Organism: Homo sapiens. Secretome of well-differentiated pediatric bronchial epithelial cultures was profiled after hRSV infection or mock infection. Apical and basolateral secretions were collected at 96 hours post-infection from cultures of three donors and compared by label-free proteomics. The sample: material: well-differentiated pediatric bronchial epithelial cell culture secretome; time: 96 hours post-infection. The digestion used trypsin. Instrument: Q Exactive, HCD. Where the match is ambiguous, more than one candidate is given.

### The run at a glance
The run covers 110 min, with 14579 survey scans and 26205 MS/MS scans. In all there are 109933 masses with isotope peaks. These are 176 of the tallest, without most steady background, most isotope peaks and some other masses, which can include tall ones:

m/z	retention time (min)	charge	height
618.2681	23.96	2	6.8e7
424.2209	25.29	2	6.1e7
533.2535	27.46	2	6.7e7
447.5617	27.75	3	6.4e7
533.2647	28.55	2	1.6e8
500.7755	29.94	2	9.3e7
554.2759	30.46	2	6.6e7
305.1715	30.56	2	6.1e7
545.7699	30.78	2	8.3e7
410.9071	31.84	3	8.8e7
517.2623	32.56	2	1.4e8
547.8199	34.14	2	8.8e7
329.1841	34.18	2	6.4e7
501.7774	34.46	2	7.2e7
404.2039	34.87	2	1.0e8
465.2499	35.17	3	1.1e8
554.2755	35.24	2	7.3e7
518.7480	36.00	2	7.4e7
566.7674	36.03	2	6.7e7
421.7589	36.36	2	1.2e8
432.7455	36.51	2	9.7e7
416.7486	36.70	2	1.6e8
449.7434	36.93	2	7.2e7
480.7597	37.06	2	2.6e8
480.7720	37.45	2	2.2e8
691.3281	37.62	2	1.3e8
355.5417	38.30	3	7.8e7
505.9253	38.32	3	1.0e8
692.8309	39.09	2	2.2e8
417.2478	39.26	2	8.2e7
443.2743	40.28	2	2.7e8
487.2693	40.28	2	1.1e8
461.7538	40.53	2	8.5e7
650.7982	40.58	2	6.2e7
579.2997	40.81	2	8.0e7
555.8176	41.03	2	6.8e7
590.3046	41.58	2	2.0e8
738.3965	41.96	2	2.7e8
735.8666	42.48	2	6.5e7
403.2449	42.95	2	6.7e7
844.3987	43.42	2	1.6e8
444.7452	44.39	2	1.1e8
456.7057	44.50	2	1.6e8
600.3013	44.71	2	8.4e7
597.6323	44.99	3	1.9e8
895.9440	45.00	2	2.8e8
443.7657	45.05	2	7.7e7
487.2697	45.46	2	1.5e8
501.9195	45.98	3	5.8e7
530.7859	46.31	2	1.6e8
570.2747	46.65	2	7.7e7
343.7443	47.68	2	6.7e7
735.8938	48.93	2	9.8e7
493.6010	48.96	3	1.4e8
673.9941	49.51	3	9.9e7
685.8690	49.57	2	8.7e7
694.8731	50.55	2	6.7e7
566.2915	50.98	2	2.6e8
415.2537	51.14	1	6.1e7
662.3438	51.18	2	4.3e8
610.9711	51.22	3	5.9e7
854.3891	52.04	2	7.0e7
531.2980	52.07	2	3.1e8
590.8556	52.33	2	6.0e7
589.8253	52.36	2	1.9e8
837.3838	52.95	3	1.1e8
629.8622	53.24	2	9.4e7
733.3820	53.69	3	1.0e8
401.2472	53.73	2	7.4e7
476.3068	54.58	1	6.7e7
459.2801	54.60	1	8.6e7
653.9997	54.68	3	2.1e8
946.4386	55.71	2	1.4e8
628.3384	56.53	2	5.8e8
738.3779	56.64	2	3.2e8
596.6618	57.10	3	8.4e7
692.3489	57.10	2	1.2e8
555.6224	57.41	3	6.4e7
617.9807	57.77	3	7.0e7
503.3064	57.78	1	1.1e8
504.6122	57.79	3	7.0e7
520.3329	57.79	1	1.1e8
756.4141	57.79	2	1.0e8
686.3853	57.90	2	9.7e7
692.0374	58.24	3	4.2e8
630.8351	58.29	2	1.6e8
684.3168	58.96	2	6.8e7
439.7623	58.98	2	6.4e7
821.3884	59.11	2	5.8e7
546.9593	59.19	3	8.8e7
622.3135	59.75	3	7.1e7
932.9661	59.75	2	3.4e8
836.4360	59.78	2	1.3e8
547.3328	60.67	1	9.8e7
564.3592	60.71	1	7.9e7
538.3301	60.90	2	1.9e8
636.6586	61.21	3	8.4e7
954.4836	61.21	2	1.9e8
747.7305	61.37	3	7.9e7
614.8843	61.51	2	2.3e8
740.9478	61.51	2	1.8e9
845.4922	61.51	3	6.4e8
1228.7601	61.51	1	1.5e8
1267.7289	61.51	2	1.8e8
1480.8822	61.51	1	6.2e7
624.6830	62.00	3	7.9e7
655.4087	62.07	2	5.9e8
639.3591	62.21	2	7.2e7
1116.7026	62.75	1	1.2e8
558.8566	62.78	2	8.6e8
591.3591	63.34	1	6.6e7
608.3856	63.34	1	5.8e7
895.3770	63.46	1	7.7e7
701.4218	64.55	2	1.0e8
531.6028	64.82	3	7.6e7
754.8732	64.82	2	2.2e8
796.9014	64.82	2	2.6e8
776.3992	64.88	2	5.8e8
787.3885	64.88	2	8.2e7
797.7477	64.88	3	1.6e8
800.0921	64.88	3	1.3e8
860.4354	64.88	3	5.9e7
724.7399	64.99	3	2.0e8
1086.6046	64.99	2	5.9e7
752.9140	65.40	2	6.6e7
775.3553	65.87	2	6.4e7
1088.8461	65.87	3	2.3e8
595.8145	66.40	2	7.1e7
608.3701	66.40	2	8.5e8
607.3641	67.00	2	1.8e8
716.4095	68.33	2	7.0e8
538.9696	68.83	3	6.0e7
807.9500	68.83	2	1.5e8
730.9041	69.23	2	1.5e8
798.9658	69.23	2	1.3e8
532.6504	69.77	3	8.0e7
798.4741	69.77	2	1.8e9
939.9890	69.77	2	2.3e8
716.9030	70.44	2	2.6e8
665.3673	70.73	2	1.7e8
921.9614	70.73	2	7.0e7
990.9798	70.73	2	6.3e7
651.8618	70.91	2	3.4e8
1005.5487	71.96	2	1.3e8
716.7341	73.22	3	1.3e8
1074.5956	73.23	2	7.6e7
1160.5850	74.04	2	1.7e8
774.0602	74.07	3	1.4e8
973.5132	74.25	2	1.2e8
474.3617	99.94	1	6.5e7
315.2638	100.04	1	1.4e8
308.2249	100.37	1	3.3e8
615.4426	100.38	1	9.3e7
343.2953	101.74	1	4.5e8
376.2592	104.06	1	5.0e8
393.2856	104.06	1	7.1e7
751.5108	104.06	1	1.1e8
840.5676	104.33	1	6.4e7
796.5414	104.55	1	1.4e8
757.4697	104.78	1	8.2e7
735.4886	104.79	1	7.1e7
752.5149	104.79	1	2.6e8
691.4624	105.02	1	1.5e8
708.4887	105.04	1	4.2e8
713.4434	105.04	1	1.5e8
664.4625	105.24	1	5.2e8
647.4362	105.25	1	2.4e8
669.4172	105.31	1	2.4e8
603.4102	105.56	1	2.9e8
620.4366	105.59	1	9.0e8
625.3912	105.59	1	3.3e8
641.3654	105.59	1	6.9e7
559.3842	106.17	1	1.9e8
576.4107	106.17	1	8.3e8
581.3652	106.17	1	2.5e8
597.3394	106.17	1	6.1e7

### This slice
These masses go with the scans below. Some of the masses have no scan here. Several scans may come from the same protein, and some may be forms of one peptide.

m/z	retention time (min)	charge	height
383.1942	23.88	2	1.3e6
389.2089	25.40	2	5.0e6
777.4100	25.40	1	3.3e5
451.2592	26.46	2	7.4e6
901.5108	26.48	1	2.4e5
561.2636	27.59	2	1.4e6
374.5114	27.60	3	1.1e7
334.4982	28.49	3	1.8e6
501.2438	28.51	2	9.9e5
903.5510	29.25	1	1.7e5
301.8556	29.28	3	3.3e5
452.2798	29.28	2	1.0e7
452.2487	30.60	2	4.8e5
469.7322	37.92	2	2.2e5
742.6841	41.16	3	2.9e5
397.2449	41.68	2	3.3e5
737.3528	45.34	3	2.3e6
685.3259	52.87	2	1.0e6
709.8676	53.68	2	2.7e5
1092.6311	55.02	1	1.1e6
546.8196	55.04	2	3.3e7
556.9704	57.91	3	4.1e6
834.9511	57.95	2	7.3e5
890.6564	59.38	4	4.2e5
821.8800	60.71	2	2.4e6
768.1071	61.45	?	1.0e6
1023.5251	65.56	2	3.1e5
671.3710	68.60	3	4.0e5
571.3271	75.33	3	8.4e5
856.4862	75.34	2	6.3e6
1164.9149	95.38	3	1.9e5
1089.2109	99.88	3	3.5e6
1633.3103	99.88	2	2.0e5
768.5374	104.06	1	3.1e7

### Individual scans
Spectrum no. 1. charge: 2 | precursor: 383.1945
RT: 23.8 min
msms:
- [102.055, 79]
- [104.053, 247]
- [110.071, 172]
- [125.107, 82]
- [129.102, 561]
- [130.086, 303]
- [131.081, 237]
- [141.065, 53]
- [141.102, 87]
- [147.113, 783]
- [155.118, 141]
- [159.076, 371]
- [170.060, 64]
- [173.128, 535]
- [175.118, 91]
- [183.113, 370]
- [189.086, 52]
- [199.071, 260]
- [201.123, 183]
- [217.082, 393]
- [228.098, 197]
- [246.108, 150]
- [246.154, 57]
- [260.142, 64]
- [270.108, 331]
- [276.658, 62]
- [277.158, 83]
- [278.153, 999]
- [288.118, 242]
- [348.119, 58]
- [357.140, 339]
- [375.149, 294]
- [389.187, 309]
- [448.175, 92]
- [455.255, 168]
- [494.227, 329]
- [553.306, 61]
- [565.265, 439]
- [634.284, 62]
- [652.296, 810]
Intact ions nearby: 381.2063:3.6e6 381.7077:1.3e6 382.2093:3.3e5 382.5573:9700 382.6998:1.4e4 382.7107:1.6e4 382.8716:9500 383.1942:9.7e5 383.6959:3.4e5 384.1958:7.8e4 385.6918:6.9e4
Shortlist: {"LSASEMK": "almost certain, 99%"}
Fragment assignments: y2 (278.153), y6 (652.296), y1 (147.113), y1-H2O (129.102), a2 (173.128), y5 (565.265), internal SE (217.082), internal SA (159.076), b2-H2O (183.113), internal ASE-H2O (270.108), y4 (494.227), y3-H2O (389.187), y1-NH3 (130.086), internal SASE (375.149), internal SE-H2O (199.071), imm M (104.053), internal ASE (288.118), internal SA-CO (131.081), internal SAS-H2O (228.098), b2 (201.123), internal SAS (246.108), imm E (102.055), y2-H2O (260.142), y6-H2O (634.284), internal SEM (348.119), internal SA-H2O (141.065), internal SE-CO (189.086)

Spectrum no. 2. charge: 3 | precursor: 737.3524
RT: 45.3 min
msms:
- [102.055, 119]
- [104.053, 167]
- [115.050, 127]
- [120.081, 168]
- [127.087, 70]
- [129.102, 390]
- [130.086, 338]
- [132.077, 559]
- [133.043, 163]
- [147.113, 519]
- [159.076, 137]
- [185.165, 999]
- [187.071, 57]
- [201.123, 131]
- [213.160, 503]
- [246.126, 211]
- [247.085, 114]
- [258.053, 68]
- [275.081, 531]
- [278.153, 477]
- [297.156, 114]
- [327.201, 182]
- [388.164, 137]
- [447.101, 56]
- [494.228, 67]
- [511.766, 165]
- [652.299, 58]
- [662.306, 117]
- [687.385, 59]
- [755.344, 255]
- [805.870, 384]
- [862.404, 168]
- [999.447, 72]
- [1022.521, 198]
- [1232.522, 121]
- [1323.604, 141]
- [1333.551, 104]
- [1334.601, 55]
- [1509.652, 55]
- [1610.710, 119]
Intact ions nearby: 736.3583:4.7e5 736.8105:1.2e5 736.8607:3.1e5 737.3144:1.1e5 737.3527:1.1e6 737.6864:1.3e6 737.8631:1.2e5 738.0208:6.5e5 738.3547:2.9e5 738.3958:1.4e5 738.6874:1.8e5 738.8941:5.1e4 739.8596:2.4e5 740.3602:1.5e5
Compared with scan 1, this peptide measures about 1444.66 Da heavier. Recurring here: scan 1's y1, y2, y4 and y6.
Shortlist: {"LVNC(+57.02)LTGEGEDTRLSASEMK": "almost certain, 99%"}
Fragment assignments: a2 (185.165), internal NC(+57.02) (275.081), y1 (147.113), b2 (213.160), y2 (278.153), y1-H2O (129.102), y15++ (805.870), y1-NH3 (130.086), y14++ (755.344), y9 (1022.521), b3 (327.201), y16++ (862.404), imm M (104.053), y9++ (511.766), imm C(cam) (133.043), y12 (1323.604), internal NC(+57.02)L (388.164), internal TG (159.076), internal LS (201.123), imm E (102.055), y15 (1610.710), y12++ (662.306), internal NC(+57.02)-CO (247.085), y18++ (999.447), y4 (494.228), y6 (652.299), internal GE (187.071)

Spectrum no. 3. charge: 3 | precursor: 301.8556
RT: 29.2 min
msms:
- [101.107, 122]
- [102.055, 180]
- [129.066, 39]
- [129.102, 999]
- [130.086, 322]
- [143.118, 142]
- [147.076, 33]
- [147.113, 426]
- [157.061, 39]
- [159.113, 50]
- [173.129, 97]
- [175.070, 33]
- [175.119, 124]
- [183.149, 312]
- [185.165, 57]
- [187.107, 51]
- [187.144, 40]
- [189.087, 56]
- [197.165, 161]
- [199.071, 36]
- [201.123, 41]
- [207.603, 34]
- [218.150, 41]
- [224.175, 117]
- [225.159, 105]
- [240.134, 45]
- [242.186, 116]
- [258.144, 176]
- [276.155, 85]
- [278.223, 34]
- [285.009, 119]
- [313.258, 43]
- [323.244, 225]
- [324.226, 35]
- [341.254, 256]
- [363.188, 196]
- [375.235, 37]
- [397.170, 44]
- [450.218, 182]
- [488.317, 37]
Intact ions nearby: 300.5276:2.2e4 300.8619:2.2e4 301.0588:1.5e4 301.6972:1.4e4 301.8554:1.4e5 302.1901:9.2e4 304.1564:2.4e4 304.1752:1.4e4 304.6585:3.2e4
Shortlist: {"KLVLSSEK": "almost certain, 99%"}
Fragment assignments: y1-H2O (129.102), y1 (147.113), y1-NH3 (130.086), b3 (341.254), b3-H2O (323.244), y3 (363.188), y4 (450.218), imm E (102.055), y2-H2O (258.144), a1 (101.107), b2-H2O (224.175), b2 (242.186), b2-NH3 (225.159), internal LS-CO (173.129), y2 (276.155), a3 (313.258), internal LS (201.123), internal SS-H2O (157.061), b3-NH3 (324.226), internal SS (175.070), internal SS-CO (147.076)

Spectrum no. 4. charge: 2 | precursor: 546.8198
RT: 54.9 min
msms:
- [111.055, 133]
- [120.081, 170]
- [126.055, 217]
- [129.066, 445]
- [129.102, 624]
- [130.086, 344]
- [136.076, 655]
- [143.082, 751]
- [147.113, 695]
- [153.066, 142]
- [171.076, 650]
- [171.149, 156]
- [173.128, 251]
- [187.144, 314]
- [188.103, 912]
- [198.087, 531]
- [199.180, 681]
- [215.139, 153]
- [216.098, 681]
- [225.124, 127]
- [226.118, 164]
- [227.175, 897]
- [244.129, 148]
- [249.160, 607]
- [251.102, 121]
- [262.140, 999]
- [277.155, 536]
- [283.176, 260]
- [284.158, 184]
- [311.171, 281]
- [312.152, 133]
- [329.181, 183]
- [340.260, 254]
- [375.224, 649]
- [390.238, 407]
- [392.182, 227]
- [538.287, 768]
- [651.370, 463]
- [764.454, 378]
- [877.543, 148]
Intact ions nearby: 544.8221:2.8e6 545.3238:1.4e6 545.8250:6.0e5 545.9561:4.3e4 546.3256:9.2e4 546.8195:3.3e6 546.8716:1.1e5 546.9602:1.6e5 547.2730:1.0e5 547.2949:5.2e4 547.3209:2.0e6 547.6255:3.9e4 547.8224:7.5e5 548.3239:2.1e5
Shortlist: {"NTLIIYLDK": "almost certain, 99%"}
Fragment assignments: y2 (262.140), a2 (188.103), internal LI (227.175), y4 (538.287), y1 (147.113), internal LI-CO (199.180), b2 (216.098), imm Y (136.076), y3 (375.224), y1-H2O (129.102), internal IY-CO (249.160), internal IY (277.155), b2-H2O (198.087), y5 (651.370), internal IIY (390.238), y6 (764.454), y1-NH3 (130.086), internal TL-CO (187.144), b3-H2O (311.171), internal LII (340.260), internal YLD (392.182), b3 (329.181), internal TL (215.139), y2-H2O (244.129), y7 (877.543), b3-NH3 (312.152)

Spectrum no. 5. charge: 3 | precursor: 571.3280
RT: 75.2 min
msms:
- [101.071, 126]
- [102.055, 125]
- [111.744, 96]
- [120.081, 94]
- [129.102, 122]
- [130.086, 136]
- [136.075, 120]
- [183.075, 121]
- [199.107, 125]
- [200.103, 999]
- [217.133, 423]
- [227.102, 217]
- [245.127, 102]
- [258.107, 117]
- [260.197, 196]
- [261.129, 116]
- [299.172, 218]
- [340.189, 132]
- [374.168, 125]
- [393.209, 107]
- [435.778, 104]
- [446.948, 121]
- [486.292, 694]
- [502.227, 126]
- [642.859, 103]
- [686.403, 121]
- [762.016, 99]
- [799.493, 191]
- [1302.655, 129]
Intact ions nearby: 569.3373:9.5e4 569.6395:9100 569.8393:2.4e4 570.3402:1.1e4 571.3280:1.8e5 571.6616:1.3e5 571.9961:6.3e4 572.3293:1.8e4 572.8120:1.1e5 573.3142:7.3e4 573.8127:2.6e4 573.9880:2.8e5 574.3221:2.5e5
Shortlist: {"AQVPFEQILSLPELK": "highly likely, 90%"}
Fragment assignments: b2 (200.103), y4 (486.292), internal PF-CO (217.133), b3 (299.172), internal PE (227.102), y2 (260.197), y7 (799.493), y1-NH3 (130.086), internal LPE (340.189), imm Q (101.071), internal PFEQ (502.227), internal PE-CO (199.107), internal PFE (374.168), imm E (102.055), y1-H2O (129.102), b2-NH3 (183.075), y6 (686.403), internal EQ (258.107), internal PF (245.127), imm F (120.081)

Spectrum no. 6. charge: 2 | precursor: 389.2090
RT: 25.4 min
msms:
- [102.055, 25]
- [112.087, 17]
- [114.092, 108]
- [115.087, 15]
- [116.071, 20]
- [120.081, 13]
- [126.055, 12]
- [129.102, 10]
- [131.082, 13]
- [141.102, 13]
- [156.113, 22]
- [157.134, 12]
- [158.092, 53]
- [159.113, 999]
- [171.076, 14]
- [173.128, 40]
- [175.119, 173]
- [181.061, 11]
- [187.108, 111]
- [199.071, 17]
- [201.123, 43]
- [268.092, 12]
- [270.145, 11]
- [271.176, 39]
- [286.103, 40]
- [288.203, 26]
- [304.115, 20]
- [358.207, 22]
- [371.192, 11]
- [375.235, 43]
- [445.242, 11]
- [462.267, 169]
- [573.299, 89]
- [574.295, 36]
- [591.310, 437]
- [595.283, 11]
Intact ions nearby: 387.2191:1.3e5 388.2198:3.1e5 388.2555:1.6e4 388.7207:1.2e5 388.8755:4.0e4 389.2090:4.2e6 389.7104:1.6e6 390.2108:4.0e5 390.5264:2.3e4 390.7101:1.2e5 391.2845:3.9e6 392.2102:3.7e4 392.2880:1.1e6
Shortlist: {"SVESSLR": "almost certain, 98%"}
Fragment assignments: a2 (159.113), y5 (591.310), y1 (175.119), y4 (462.267), b2 (187.108), y5-H2O (573.299), y1-NH3 (158.092), internal SL (201.123), y3 (375.235), internal SL-CO (173.128), internal ESS-H2O (286.103), y2-NH3 (271.176), y2 (288.203), imm E (102.055), y3-NH3 (358.207), internal ESS (304.115), imm R-NH3 (112.087), y4-NH3 (445.242)

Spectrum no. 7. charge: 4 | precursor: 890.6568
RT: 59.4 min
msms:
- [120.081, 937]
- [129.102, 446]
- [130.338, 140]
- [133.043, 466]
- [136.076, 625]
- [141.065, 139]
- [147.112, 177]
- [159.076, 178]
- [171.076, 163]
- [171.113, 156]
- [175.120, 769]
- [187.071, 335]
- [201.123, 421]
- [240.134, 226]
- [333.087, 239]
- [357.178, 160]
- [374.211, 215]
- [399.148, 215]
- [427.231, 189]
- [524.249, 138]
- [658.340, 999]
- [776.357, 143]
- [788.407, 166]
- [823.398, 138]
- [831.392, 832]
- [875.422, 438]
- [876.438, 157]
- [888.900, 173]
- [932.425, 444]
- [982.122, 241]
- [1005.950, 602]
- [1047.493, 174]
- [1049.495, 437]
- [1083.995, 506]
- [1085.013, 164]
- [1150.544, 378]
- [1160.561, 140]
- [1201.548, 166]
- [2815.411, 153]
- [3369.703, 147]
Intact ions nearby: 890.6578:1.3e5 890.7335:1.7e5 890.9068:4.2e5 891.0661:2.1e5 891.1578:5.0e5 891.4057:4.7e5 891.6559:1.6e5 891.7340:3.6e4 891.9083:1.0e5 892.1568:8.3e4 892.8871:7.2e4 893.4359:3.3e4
Shortlist: {"ADIGC(+57.02)TPGSGKDYAGVFSDAGLTFTSSSGQQTAQR with a sodium ion in place of a proton (+21.982 Da) (unlocalised)": "about even, 40%"}
Fragment assignments: imm F (120.081), y1 (175.120), imm Y (136.076), y19++ (1005.950), y21++ (1083.995), imm C(cam) (133.043), y18++ (932.425), y8 (875.422), y10 (1049.495), y11 (1150.544), b2 (187.071), y3 (374.211), internal PGSGK (427.231), a2 (159.076), y17++ (888.900), y7 (788.407), b4 (357.178), internal IG (171.113)

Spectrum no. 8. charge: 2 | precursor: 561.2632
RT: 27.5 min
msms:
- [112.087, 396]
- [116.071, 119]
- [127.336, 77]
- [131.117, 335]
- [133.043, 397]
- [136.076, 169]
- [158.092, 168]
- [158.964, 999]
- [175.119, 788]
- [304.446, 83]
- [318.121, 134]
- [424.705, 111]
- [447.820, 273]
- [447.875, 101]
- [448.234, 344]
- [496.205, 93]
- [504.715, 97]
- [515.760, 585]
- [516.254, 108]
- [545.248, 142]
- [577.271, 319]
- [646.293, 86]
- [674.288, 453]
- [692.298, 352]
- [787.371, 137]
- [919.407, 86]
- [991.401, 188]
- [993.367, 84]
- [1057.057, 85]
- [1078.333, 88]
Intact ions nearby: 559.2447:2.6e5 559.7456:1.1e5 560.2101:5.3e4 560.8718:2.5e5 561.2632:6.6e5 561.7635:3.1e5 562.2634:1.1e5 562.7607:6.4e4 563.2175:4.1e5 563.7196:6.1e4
Shortlist: {"LC(+57.02)RDELC(+57.02)R": "almost certain, 99%"}
Fragment assignments: y1 (175.119), b5 (674.288), imm C(cam) (133.043), imm R-NH3 (112.087), y5 (692.298), y3 (448.234), y4 (577.271), y7-NH3 (991.401), y1-NH3 (158.092), b4 (545.248), b6 (787.371), y2-NH3 (318.121), y6++ (424.705), y7++ (504.715), y7-NH3++ (496.205), a5 (646.293)

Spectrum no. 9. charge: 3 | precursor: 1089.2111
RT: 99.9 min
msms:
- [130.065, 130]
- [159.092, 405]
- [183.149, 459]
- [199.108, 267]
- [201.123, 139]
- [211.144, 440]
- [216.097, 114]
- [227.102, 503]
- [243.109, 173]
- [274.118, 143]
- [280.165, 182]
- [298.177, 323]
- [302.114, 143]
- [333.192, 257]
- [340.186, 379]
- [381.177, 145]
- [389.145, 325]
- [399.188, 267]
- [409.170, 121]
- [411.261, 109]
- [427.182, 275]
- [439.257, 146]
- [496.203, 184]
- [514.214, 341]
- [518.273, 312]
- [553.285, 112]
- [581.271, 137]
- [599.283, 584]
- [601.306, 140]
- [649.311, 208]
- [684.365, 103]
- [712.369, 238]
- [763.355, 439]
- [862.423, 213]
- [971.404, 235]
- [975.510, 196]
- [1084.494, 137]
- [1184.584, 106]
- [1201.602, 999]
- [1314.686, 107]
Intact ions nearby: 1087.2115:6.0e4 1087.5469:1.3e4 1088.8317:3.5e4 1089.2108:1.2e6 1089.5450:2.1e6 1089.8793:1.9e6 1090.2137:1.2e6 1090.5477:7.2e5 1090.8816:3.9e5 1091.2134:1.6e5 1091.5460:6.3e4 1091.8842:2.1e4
Shortlist: {"(-17.03)-QDSLSSQNQLGVLPLSWDIPELVNMGQWK": "highly likely, 90%"}
Fragment assignments: y10 (1201.602), internal PLSWD (599.283), internal PE (227.102), internal LP-CO (183.149), internal LP (211.144), y6 (763.355), imm W (159.092), internal IPE (340.186), b5 (514.214), internal SWD (389.145), internal PLS (298.177), y4 (518.273), b4 (427.182), a4 (399.188), internal PE-CO (199.108), y2 (333.192), internal PLSWDI (712.369), b9 (971.404), y7 (862.423), y5 (649.311), y8 (975.510), b5-H2O (496.203), internal PLS-H2O (280.165), internal QN (243.109), internal PELV (439.257), internal SW (274.118), internal WD (302.114), y10++ (601.306), internal SL (201.123), b10 (1084.494), b4-H2O (409.170), internal SQ (216.097), internal LPLS (411.261), y11 (1314.686), y10-NH3 (1184.584)

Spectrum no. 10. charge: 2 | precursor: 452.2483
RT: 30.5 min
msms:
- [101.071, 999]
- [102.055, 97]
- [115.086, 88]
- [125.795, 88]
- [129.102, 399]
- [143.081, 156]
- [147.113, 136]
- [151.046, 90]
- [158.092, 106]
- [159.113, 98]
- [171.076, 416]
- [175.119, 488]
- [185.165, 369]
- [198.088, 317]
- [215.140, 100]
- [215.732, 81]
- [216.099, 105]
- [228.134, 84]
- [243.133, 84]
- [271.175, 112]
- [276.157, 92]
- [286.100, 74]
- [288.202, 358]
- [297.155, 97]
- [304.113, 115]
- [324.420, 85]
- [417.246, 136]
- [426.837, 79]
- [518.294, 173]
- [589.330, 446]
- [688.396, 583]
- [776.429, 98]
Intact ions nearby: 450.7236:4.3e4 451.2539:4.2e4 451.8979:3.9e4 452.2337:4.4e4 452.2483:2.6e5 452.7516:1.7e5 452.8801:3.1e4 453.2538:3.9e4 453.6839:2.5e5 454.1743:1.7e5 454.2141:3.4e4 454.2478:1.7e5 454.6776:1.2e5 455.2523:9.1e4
Shortlist: {"GASVATELR": "almost certain, 99%"}
Fragment assignments: a2 (101.071), y6 (688.396), y1 (175.119), y5 (589.330), y2 (288.202), b3-H2O (198.088), y4 (518.294), y3 (417.246), y2-NH3 (271.175), y1-NH3 (158.092), b3 (216.099), internal EL-CO (215.140), b4-H2O (297.155), imm E (102.055), internal EL (243.133)

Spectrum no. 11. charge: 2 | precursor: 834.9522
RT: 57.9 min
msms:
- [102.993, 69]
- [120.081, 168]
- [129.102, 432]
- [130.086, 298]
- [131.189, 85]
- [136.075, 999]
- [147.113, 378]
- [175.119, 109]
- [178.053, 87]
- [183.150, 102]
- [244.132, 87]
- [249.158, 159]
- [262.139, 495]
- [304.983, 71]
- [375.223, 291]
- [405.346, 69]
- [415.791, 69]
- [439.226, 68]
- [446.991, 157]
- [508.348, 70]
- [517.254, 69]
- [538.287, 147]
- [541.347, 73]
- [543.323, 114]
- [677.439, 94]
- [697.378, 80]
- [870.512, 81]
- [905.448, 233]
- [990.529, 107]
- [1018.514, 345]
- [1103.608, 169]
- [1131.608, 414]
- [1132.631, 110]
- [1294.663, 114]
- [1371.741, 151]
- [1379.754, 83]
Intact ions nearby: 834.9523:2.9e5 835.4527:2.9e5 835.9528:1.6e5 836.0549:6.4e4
Compared with scan 4, this peptide measures about 576.26 Da heavier. Recurring here: scan 4's y1, y2, y3 and y4. Shifted by that mass: scan 4's b3 to 905.448 (b8 here).
Shortlist: {"AFSDRNTLIIYLDK": "highly likely, 90%"}
Fragment assignments: imm Y (136.075), y2 (262.139), y1-H2O (129.102), b10 (1131.608), y1 (147.113), b9 (1018.514), y1-NH3 (130.086), y3 (375.223), b8 (905.448), imm F (120.081), y4 (538.287), b11 (1294.663), a9 (990.529), y2-H2O (244.132)

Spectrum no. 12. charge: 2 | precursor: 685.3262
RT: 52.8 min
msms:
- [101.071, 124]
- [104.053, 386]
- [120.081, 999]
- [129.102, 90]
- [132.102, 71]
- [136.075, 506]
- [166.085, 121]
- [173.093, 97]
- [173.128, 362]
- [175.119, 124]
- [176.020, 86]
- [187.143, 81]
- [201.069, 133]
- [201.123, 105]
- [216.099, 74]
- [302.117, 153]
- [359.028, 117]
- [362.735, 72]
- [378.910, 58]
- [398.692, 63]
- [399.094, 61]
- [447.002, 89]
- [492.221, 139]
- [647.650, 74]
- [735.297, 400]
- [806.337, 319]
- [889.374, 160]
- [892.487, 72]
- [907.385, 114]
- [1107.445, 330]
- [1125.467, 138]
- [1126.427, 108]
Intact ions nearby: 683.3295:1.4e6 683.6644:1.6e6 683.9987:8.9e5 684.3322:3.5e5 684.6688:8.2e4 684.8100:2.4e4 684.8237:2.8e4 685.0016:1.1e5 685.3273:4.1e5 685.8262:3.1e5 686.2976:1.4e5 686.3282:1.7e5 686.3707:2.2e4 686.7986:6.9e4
Shortlist: {"YRGDQDATMSIL": "almost certain, 99%"}
Fragment assignments: imm Y (136.075), b6 (735.297), imm M (104.053), internal SI-CO (173.128), b10-H2O (1107.445), b7 (806.337), b8-H2O (889.374), b4 (492.221), b10 (1125.467), imm Q (101.071), b8 (907.385), internal SI (201.123), internal AT (173.093), y1 (132.102)

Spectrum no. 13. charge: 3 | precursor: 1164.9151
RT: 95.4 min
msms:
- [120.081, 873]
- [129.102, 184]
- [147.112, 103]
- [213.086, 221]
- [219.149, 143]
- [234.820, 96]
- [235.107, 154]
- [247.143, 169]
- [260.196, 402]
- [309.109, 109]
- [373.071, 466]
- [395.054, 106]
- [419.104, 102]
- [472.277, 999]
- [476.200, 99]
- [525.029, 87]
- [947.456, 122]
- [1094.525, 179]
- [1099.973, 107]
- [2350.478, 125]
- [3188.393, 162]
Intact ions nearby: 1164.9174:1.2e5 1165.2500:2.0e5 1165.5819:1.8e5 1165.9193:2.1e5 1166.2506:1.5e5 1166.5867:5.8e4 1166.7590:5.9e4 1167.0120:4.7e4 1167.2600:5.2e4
Shortlist: {"VFSTSPAKDSLSFEDFLDLLSVFSDTATPDIK": "about even, 60%"}
Fragment assignments: y4 (472.277), imm F (120.081), y2 (260.196), internal PD (213.086), y1-H2O (129.102), y10 (1094.525), b2 (247.143), internal FS (235.107), a2 (219.149), y9 (947.456), y1 (147.112)

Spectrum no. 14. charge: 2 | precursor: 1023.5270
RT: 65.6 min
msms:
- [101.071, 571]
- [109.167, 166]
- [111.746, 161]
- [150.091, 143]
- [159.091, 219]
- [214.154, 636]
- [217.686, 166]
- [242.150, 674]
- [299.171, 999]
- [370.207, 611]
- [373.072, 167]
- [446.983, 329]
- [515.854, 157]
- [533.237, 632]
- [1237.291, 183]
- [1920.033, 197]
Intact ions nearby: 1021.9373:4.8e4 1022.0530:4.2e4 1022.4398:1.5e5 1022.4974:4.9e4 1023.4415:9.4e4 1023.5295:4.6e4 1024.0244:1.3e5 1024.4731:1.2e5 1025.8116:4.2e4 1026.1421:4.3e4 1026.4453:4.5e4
Shortlist: {"(+57.02)-AIGAVPLIQGEYMIPC(+57.02)EK": "about even, 40%"}
Fragment assignments: b3 (299.171), b2 (242.150), a2 (214.154), y4 (533.237), b4 (370.207), a1 (101.071)

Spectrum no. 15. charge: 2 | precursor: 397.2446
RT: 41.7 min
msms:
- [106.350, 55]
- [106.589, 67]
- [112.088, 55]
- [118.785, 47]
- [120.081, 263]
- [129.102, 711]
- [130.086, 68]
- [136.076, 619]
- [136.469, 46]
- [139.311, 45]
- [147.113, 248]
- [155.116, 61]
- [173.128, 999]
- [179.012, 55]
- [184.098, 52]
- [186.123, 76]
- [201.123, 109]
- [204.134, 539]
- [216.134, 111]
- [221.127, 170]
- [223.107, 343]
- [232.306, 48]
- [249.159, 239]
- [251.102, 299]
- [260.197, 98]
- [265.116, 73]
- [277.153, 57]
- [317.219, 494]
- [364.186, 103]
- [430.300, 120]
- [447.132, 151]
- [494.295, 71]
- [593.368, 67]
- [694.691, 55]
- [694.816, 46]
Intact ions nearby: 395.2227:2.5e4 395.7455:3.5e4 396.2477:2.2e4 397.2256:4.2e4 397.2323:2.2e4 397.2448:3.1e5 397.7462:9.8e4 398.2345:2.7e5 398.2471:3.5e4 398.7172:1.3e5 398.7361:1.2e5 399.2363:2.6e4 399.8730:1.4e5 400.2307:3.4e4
Shortlist: {"LSYIIGK": "highly likely, 90%", "ISYIIGK": "less likely, 5%"}
These differ only by I and L, which have the same mass.
Fragment assignments, assuming the first: a2 (173.128), y1-H2O (129.102), imm Y (136.076), y2 (204.134), y3 (317.219), internal SY-CO (223.107), internal SY (251.102), y1 (147.113), internal YI-CO (249.159), y4 (430.300), b2 (201.123), b3 (364.186), y2-H2O (186.123), y1-NH3 (130.086), y5 (593.368), internal YI (277.153)

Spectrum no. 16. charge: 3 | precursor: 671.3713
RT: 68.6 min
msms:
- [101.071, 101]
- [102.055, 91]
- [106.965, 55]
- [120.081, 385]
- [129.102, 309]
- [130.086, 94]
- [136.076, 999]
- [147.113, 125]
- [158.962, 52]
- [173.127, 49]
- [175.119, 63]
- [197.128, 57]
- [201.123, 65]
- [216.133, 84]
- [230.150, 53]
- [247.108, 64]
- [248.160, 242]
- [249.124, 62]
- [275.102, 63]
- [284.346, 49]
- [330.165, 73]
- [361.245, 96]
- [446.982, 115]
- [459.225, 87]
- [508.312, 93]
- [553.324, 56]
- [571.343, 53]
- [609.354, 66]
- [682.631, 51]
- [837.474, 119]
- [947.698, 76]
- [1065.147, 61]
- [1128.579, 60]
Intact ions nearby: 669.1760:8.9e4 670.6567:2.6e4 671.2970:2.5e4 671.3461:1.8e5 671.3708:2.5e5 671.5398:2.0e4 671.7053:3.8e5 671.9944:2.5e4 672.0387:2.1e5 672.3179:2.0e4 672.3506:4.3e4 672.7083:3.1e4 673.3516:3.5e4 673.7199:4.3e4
Shortlist: {"LSKELLAEYQDLTFLTK": "almost certain, 99%"}
Fragment assignments: imm Y (136.076), imm F (120.081), y1-H2O (129.102), y2 (248.160), y1 (147.113), y7 (837.474), imm Q (101.071), y3 (361.245), y1-NH3 (130.086), y4 (508.312), imm E (102.055), internal SK (216.133), internal DLT (330.165), y5 (609.354), b2 (201.123), internal TF (249.124), y9 (1128.579), y2-H2O (230.150), b5 (571.343), a2 (173.127)

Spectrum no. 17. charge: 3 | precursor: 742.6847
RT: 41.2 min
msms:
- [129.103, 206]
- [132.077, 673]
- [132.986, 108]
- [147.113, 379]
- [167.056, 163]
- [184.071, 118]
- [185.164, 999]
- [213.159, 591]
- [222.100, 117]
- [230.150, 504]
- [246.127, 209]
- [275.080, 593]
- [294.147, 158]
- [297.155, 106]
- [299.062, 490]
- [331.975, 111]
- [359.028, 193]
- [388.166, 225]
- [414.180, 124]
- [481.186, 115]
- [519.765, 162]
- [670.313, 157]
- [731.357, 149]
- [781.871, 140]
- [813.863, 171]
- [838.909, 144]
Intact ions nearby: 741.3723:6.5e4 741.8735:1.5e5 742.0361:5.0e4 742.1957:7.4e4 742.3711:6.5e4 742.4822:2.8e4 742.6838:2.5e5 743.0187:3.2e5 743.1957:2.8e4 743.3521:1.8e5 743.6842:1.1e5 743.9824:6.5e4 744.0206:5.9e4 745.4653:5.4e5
Against scan 2, the neutral mass is about 16.00 Da heavier. Shared peaks include scan 2's b2 and y1. Moved by the same mass, divided by the ion's charge: that scan's y2 to 294.147, y9++ to 519.765, y12++ to 670.313, y15++ to 813.863.
Shortlist: {"LVNC(+57.02)LTGEGEDTRLSASEM(+15.99)K": "highly likely, 90%"}
Fragment assignments: a2 (185.164), b2 (213.159), y2-CH4SO (230.150), y1 (147.113), internal NC(+57.02)L (388.166), y1-H2O (129.103), y15++ (813.863), y9++ (519.765), y2 (294.147), y12++ (670.313), y15-CH4SO++ (781.871)

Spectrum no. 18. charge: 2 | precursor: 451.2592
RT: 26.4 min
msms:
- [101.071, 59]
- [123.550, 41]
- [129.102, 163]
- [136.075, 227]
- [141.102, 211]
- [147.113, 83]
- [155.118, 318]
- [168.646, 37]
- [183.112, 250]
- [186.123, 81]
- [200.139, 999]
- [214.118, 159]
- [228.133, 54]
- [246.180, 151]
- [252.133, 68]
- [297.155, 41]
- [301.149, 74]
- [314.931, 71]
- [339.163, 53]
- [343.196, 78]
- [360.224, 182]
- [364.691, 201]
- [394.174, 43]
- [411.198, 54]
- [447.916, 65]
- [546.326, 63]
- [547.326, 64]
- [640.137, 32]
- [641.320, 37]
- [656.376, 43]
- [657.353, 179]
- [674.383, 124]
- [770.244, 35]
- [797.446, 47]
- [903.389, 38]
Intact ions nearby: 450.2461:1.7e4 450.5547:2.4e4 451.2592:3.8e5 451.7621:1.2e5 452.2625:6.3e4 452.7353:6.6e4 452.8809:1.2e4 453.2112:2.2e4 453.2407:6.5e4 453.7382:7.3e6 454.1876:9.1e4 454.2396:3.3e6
Shortlist: {"NIQSVNVK": "almost certain, 99%"}
Fragment assignments: a2 (200.139), y3 (360.224), y6-NH3 (657.353), y1-H2O (129.102), internal VN (214.118), y2 (246.180), y6 (674.383), y1 (147.113), internal VN-CO (186.123), y3-NH3 (343.196), internal SVN (301.149), y5 (546.326), imm Q (101.071), b2 (228.133), b3-NH3 (339.163), y6-H2O (656.376)

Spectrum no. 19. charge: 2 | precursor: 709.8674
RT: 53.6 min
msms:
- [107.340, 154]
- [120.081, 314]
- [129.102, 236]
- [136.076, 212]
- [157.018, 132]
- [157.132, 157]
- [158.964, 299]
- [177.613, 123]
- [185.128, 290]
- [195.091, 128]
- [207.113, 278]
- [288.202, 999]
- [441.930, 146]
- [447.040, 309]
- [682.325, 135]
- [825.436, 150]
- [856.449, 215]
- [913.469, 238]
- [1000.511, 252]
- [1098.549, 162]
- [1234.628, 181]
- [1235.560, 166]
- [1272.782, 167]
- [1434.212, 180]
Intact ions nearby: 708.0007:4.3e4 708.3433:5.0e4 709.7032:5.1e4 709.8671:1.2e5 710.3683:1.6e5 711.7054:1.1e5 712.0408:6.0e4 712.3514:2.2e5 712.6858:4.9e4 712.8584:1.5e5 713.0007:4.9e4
Shortlist: {"IASFSGPQDLDLR": "highly likely, 90%"}
Fragment assignments: y2 (288.202), imm F (120.081), b2 (185.128), y9 (1000.511), y8 (913.469), y7 (856.449), a2 (157.132)

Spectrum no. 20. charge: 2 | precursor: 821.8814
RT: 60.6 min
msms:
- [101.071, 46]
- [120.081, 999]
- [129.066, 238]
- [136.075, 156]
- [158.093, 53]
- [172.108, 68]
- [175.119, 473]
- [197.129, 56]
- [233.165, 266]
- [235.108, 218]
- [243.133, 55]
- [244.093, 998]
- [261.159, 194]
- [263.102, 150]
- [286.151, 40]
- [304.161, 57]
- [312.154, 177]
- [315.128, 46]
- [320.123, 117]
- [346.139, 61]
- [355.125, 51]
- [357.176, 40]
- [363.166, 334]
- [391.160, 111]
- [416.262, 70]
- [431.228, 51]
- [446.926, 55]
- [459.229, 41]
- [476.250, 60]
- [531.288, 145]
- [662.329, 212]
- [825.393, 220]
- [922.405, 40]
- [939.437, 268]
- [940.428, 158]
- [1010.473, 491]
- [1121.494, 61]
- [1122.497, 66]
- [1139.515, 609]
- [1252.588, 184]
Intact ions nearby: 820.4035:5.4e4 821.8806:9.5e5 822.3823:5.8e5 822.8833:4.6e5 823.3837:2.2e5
Shortlist: {"AGDFLEANYMN(+0.98)LQR": "more likely than not, 75%", "AGDFLEANYMNLQ(+0.98)R": "less likely, 25%"}
Too few site-determining ions to place the modification firmly.
Fragment assignments, assuming the first: imm F (120.081), b3 (244.093), y9 (1139.515), y8 (1010.473), y1 (175.119), a4 (363.166), y7 (939.437), internal FL-CO (233.165), b2 (129.066), y6 (825.393), internal DF-CO (235.108), y5 (662.329), internal FL (261.159), y10 (1252.588), imm Y (136.075), internal DF (263.102), y4 (531.288), internal GDF (320.123), b4 (391.160), y3 (416.262), y9-NH3 (1122.497), y9-H2O (1121.494), internal LE (243.133), y1-NH3 (158.093), internal EAN (315.128), a2 (101.071), y7-NH3 (922.405), internal N(+0.98)LQ (357.176), y2-NH3 (286.151)

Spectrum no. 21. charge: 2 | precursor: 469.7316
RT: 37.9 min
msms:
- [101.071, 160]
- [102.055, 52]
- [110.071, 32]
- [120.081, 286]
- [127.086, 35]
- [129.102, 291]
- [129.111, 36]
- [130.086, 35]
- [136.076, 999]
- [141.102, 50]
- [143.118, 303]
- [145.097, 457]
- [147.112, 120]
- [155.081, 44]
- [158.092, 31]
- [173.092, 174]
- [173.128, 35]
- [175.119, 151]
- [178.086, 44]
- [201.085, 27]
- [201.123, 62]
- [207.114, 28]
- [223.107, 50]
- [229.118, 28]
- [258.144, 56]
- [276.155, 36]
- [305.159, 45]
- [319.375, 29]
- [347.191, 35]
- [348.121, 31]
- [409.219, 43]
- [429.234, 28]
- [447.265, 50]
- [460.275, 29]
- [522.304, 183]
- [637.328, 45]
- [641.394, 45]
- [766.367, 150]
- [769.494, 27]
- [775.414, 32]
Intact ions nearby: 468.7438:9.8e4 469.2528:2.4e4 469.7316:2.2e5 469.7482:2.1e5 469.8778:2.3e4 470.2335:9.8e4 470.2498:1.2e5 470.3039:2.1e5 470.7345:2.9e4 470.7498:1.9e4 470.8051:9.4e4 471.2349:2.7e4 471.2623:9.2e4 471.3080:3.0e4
Shortlist: {"TAEDLSFR": "almost certain, 99%"}
Fragment assignments: a2 (145.097), imm F (120.081), y4 (522.304), b2 (173.092), y1 (175.119), y6 (766.367), imm E (102.055), y5 (637.328), y2-NH3 (305.159), b2-H2O (155.081), y3 (409.219), y1-NH3 (158.092)

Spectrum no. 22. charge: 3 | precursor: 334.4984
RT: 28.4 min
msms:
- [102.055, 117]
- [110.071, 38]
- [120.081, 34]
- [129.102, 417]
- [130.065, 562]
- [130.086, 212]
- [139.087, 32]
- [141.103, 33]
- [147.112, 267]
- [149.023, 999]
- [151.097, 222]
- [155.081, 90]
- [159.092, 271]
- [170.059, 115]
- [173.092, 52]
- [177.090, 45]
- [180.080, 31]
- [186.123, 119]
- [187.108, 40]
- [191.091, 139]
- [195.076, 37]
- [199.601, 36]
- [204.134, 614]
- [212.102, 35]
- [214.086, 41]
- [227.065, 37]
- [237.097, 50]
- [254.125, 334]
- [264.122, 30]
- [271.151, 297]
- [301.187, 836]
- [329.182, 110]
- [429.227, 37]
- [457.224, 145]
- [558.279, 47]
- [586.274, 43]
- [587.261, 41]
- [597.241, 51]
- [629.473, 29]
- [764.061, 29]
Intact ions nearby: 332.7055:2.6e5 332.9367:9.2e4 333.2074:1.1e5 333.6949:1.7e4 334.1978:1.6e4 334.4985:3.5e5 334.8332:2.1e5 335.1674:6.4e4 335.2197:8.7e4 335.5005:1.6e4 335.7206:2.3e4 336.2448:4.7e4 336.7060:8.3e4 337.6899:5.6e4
Shortlist: {"NRWEDPGK": "almost certain, 99%"}
Fragment assignments: y3 (301.187), y2 (204.134), y1-H2O (129.102), b2-NH3 (254.125), b2 (271.151), imm W (159.092), y1 (147.112), y3++ (151.097), y1-NH3 (130.086), y2-H2O (186.123), imm E (102.055), internal PG (155.081), a4 (558.279), b4 (586.274), internal RWED (587.261), y2-NH3 (187.108)

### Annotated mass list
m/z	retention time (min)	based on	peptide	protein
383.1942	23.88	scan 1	LSASEMK	CIB1
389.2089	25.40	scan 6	SVESSLR	CIB1
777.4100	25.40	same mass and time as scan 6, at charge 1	SVESSLR	CIB1
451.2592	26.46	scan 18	NIQSVNVK	CXCL1
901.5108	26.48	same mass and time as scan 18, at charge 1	NIQSVNVK	CXCL1
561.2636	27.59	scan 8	LC(+57.02)RDELC(+57.02)R	C3
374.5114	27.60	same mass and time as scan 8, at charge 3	LC(+57.02)RDELC(+57.02)R	C3
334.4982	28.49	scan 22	NRWEDPGK	C3
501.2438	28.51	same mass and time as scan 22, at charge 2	NRWEDPGK	C3
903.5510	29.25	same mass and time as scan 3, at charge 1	KLVLSSEK	C3 (or a close relative)
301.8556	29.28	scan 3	KLVLSSEK	C3 (or a close relative)
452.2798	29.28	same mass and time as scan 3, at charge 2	KLVLSSEK	C3 (or a close relative)
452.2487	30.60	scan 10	GASVATELR	CXCL1
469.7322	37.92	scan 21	TAEDLSFR	FRK
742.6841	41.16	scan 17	LVNC(+57.02)LTGEGEDTRLSASEM(+15.99)K	CIB1
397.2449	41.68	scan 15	LSYIIGK	C3
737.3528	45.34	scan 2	LVNC(+57.02)LTGEGEDTRLSASEMK	CIB1
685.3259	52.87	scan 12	YRGDQDATMSIL	C3
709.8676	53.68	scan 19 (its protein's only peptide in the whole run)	IASFSGPQDLDLR	VWA7 (rests on one peptide)
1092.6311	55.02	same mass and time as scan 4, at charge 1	NTLIIYLDK	C3
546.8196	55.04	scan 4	NTLIIYLDK	C3
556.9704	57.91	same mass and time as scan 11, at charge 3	AFSDRNTLIIYLDK	C3
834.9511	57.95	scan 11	AFSDRNTLIIYLDK	C3
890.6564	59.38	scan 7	ADIGC(+57.02)TPGSGKDYAGVFSDAGLTFTSSSGQQTAQR and a sodium ion in place of a proton (+21.982 Da), position not fixed by the fragments (only a guess)	C3, if the peptide is right
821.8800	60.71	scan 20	AGDFLEANYMN(+0.98)LQR (site uncertain)	C3
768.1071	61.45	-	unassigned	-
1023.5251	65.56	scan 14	(+57.02)-AIGAVPLIQGEYMIPC(+57.02)EK (only a guess)	CTSD, if the peptide is right
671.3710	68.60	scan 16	LSKELLAEYQDLTFLTK	CIB1
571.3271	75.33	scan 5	AQVPFEQILSLPELK	CIB1
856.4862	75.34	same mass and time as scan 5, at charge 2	AQVPFEQILSLPELK	CIB1
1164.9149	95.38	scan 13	VFSTSPAKDSLSFEDFLDLLSVFSDTATPDIK (uncertain)	CIB1, if the peptide is right
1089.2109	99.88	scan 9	(-17.03)-QDSLSSQNQLGVLPLSWDIPELVNMGQWK	C3
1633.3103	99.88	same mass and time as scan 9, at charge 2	(-17.03)-QDSLSSQNQLGVLPLSWDIPELVNMGQWK	C3
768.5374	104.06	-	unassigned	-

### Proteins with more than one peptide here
- Scans 1, 2, 5, 6, 16 and 17: 5 peptides of Calcium and integrin-binding protein 1 (CIB1, Q99828). These scans cover residues 8-24, 44-65 and 131-150 of its 191 residues. Scan 13 may belong here too.
- Scans 3, 4, 8, 9, 11, 12, 15, 20 and 22: 9 peptides of Complement C3 (C3, P01024). These scans cover residues 66-73, 177-205, 1172-1185, 1218-1225, 1392-1403, 1437-1450, 1505-1512 and 1618-1624 of its 1663 residues. 1 of the peptides could also come from a close relative. Scan 7 may belong here too.
- Scans 10 and 18: 2 peptides of Growth-regulated alpha protein (CXCL1, P09341). These scans cover residues 34-42 and 56-63 of its 107 residues.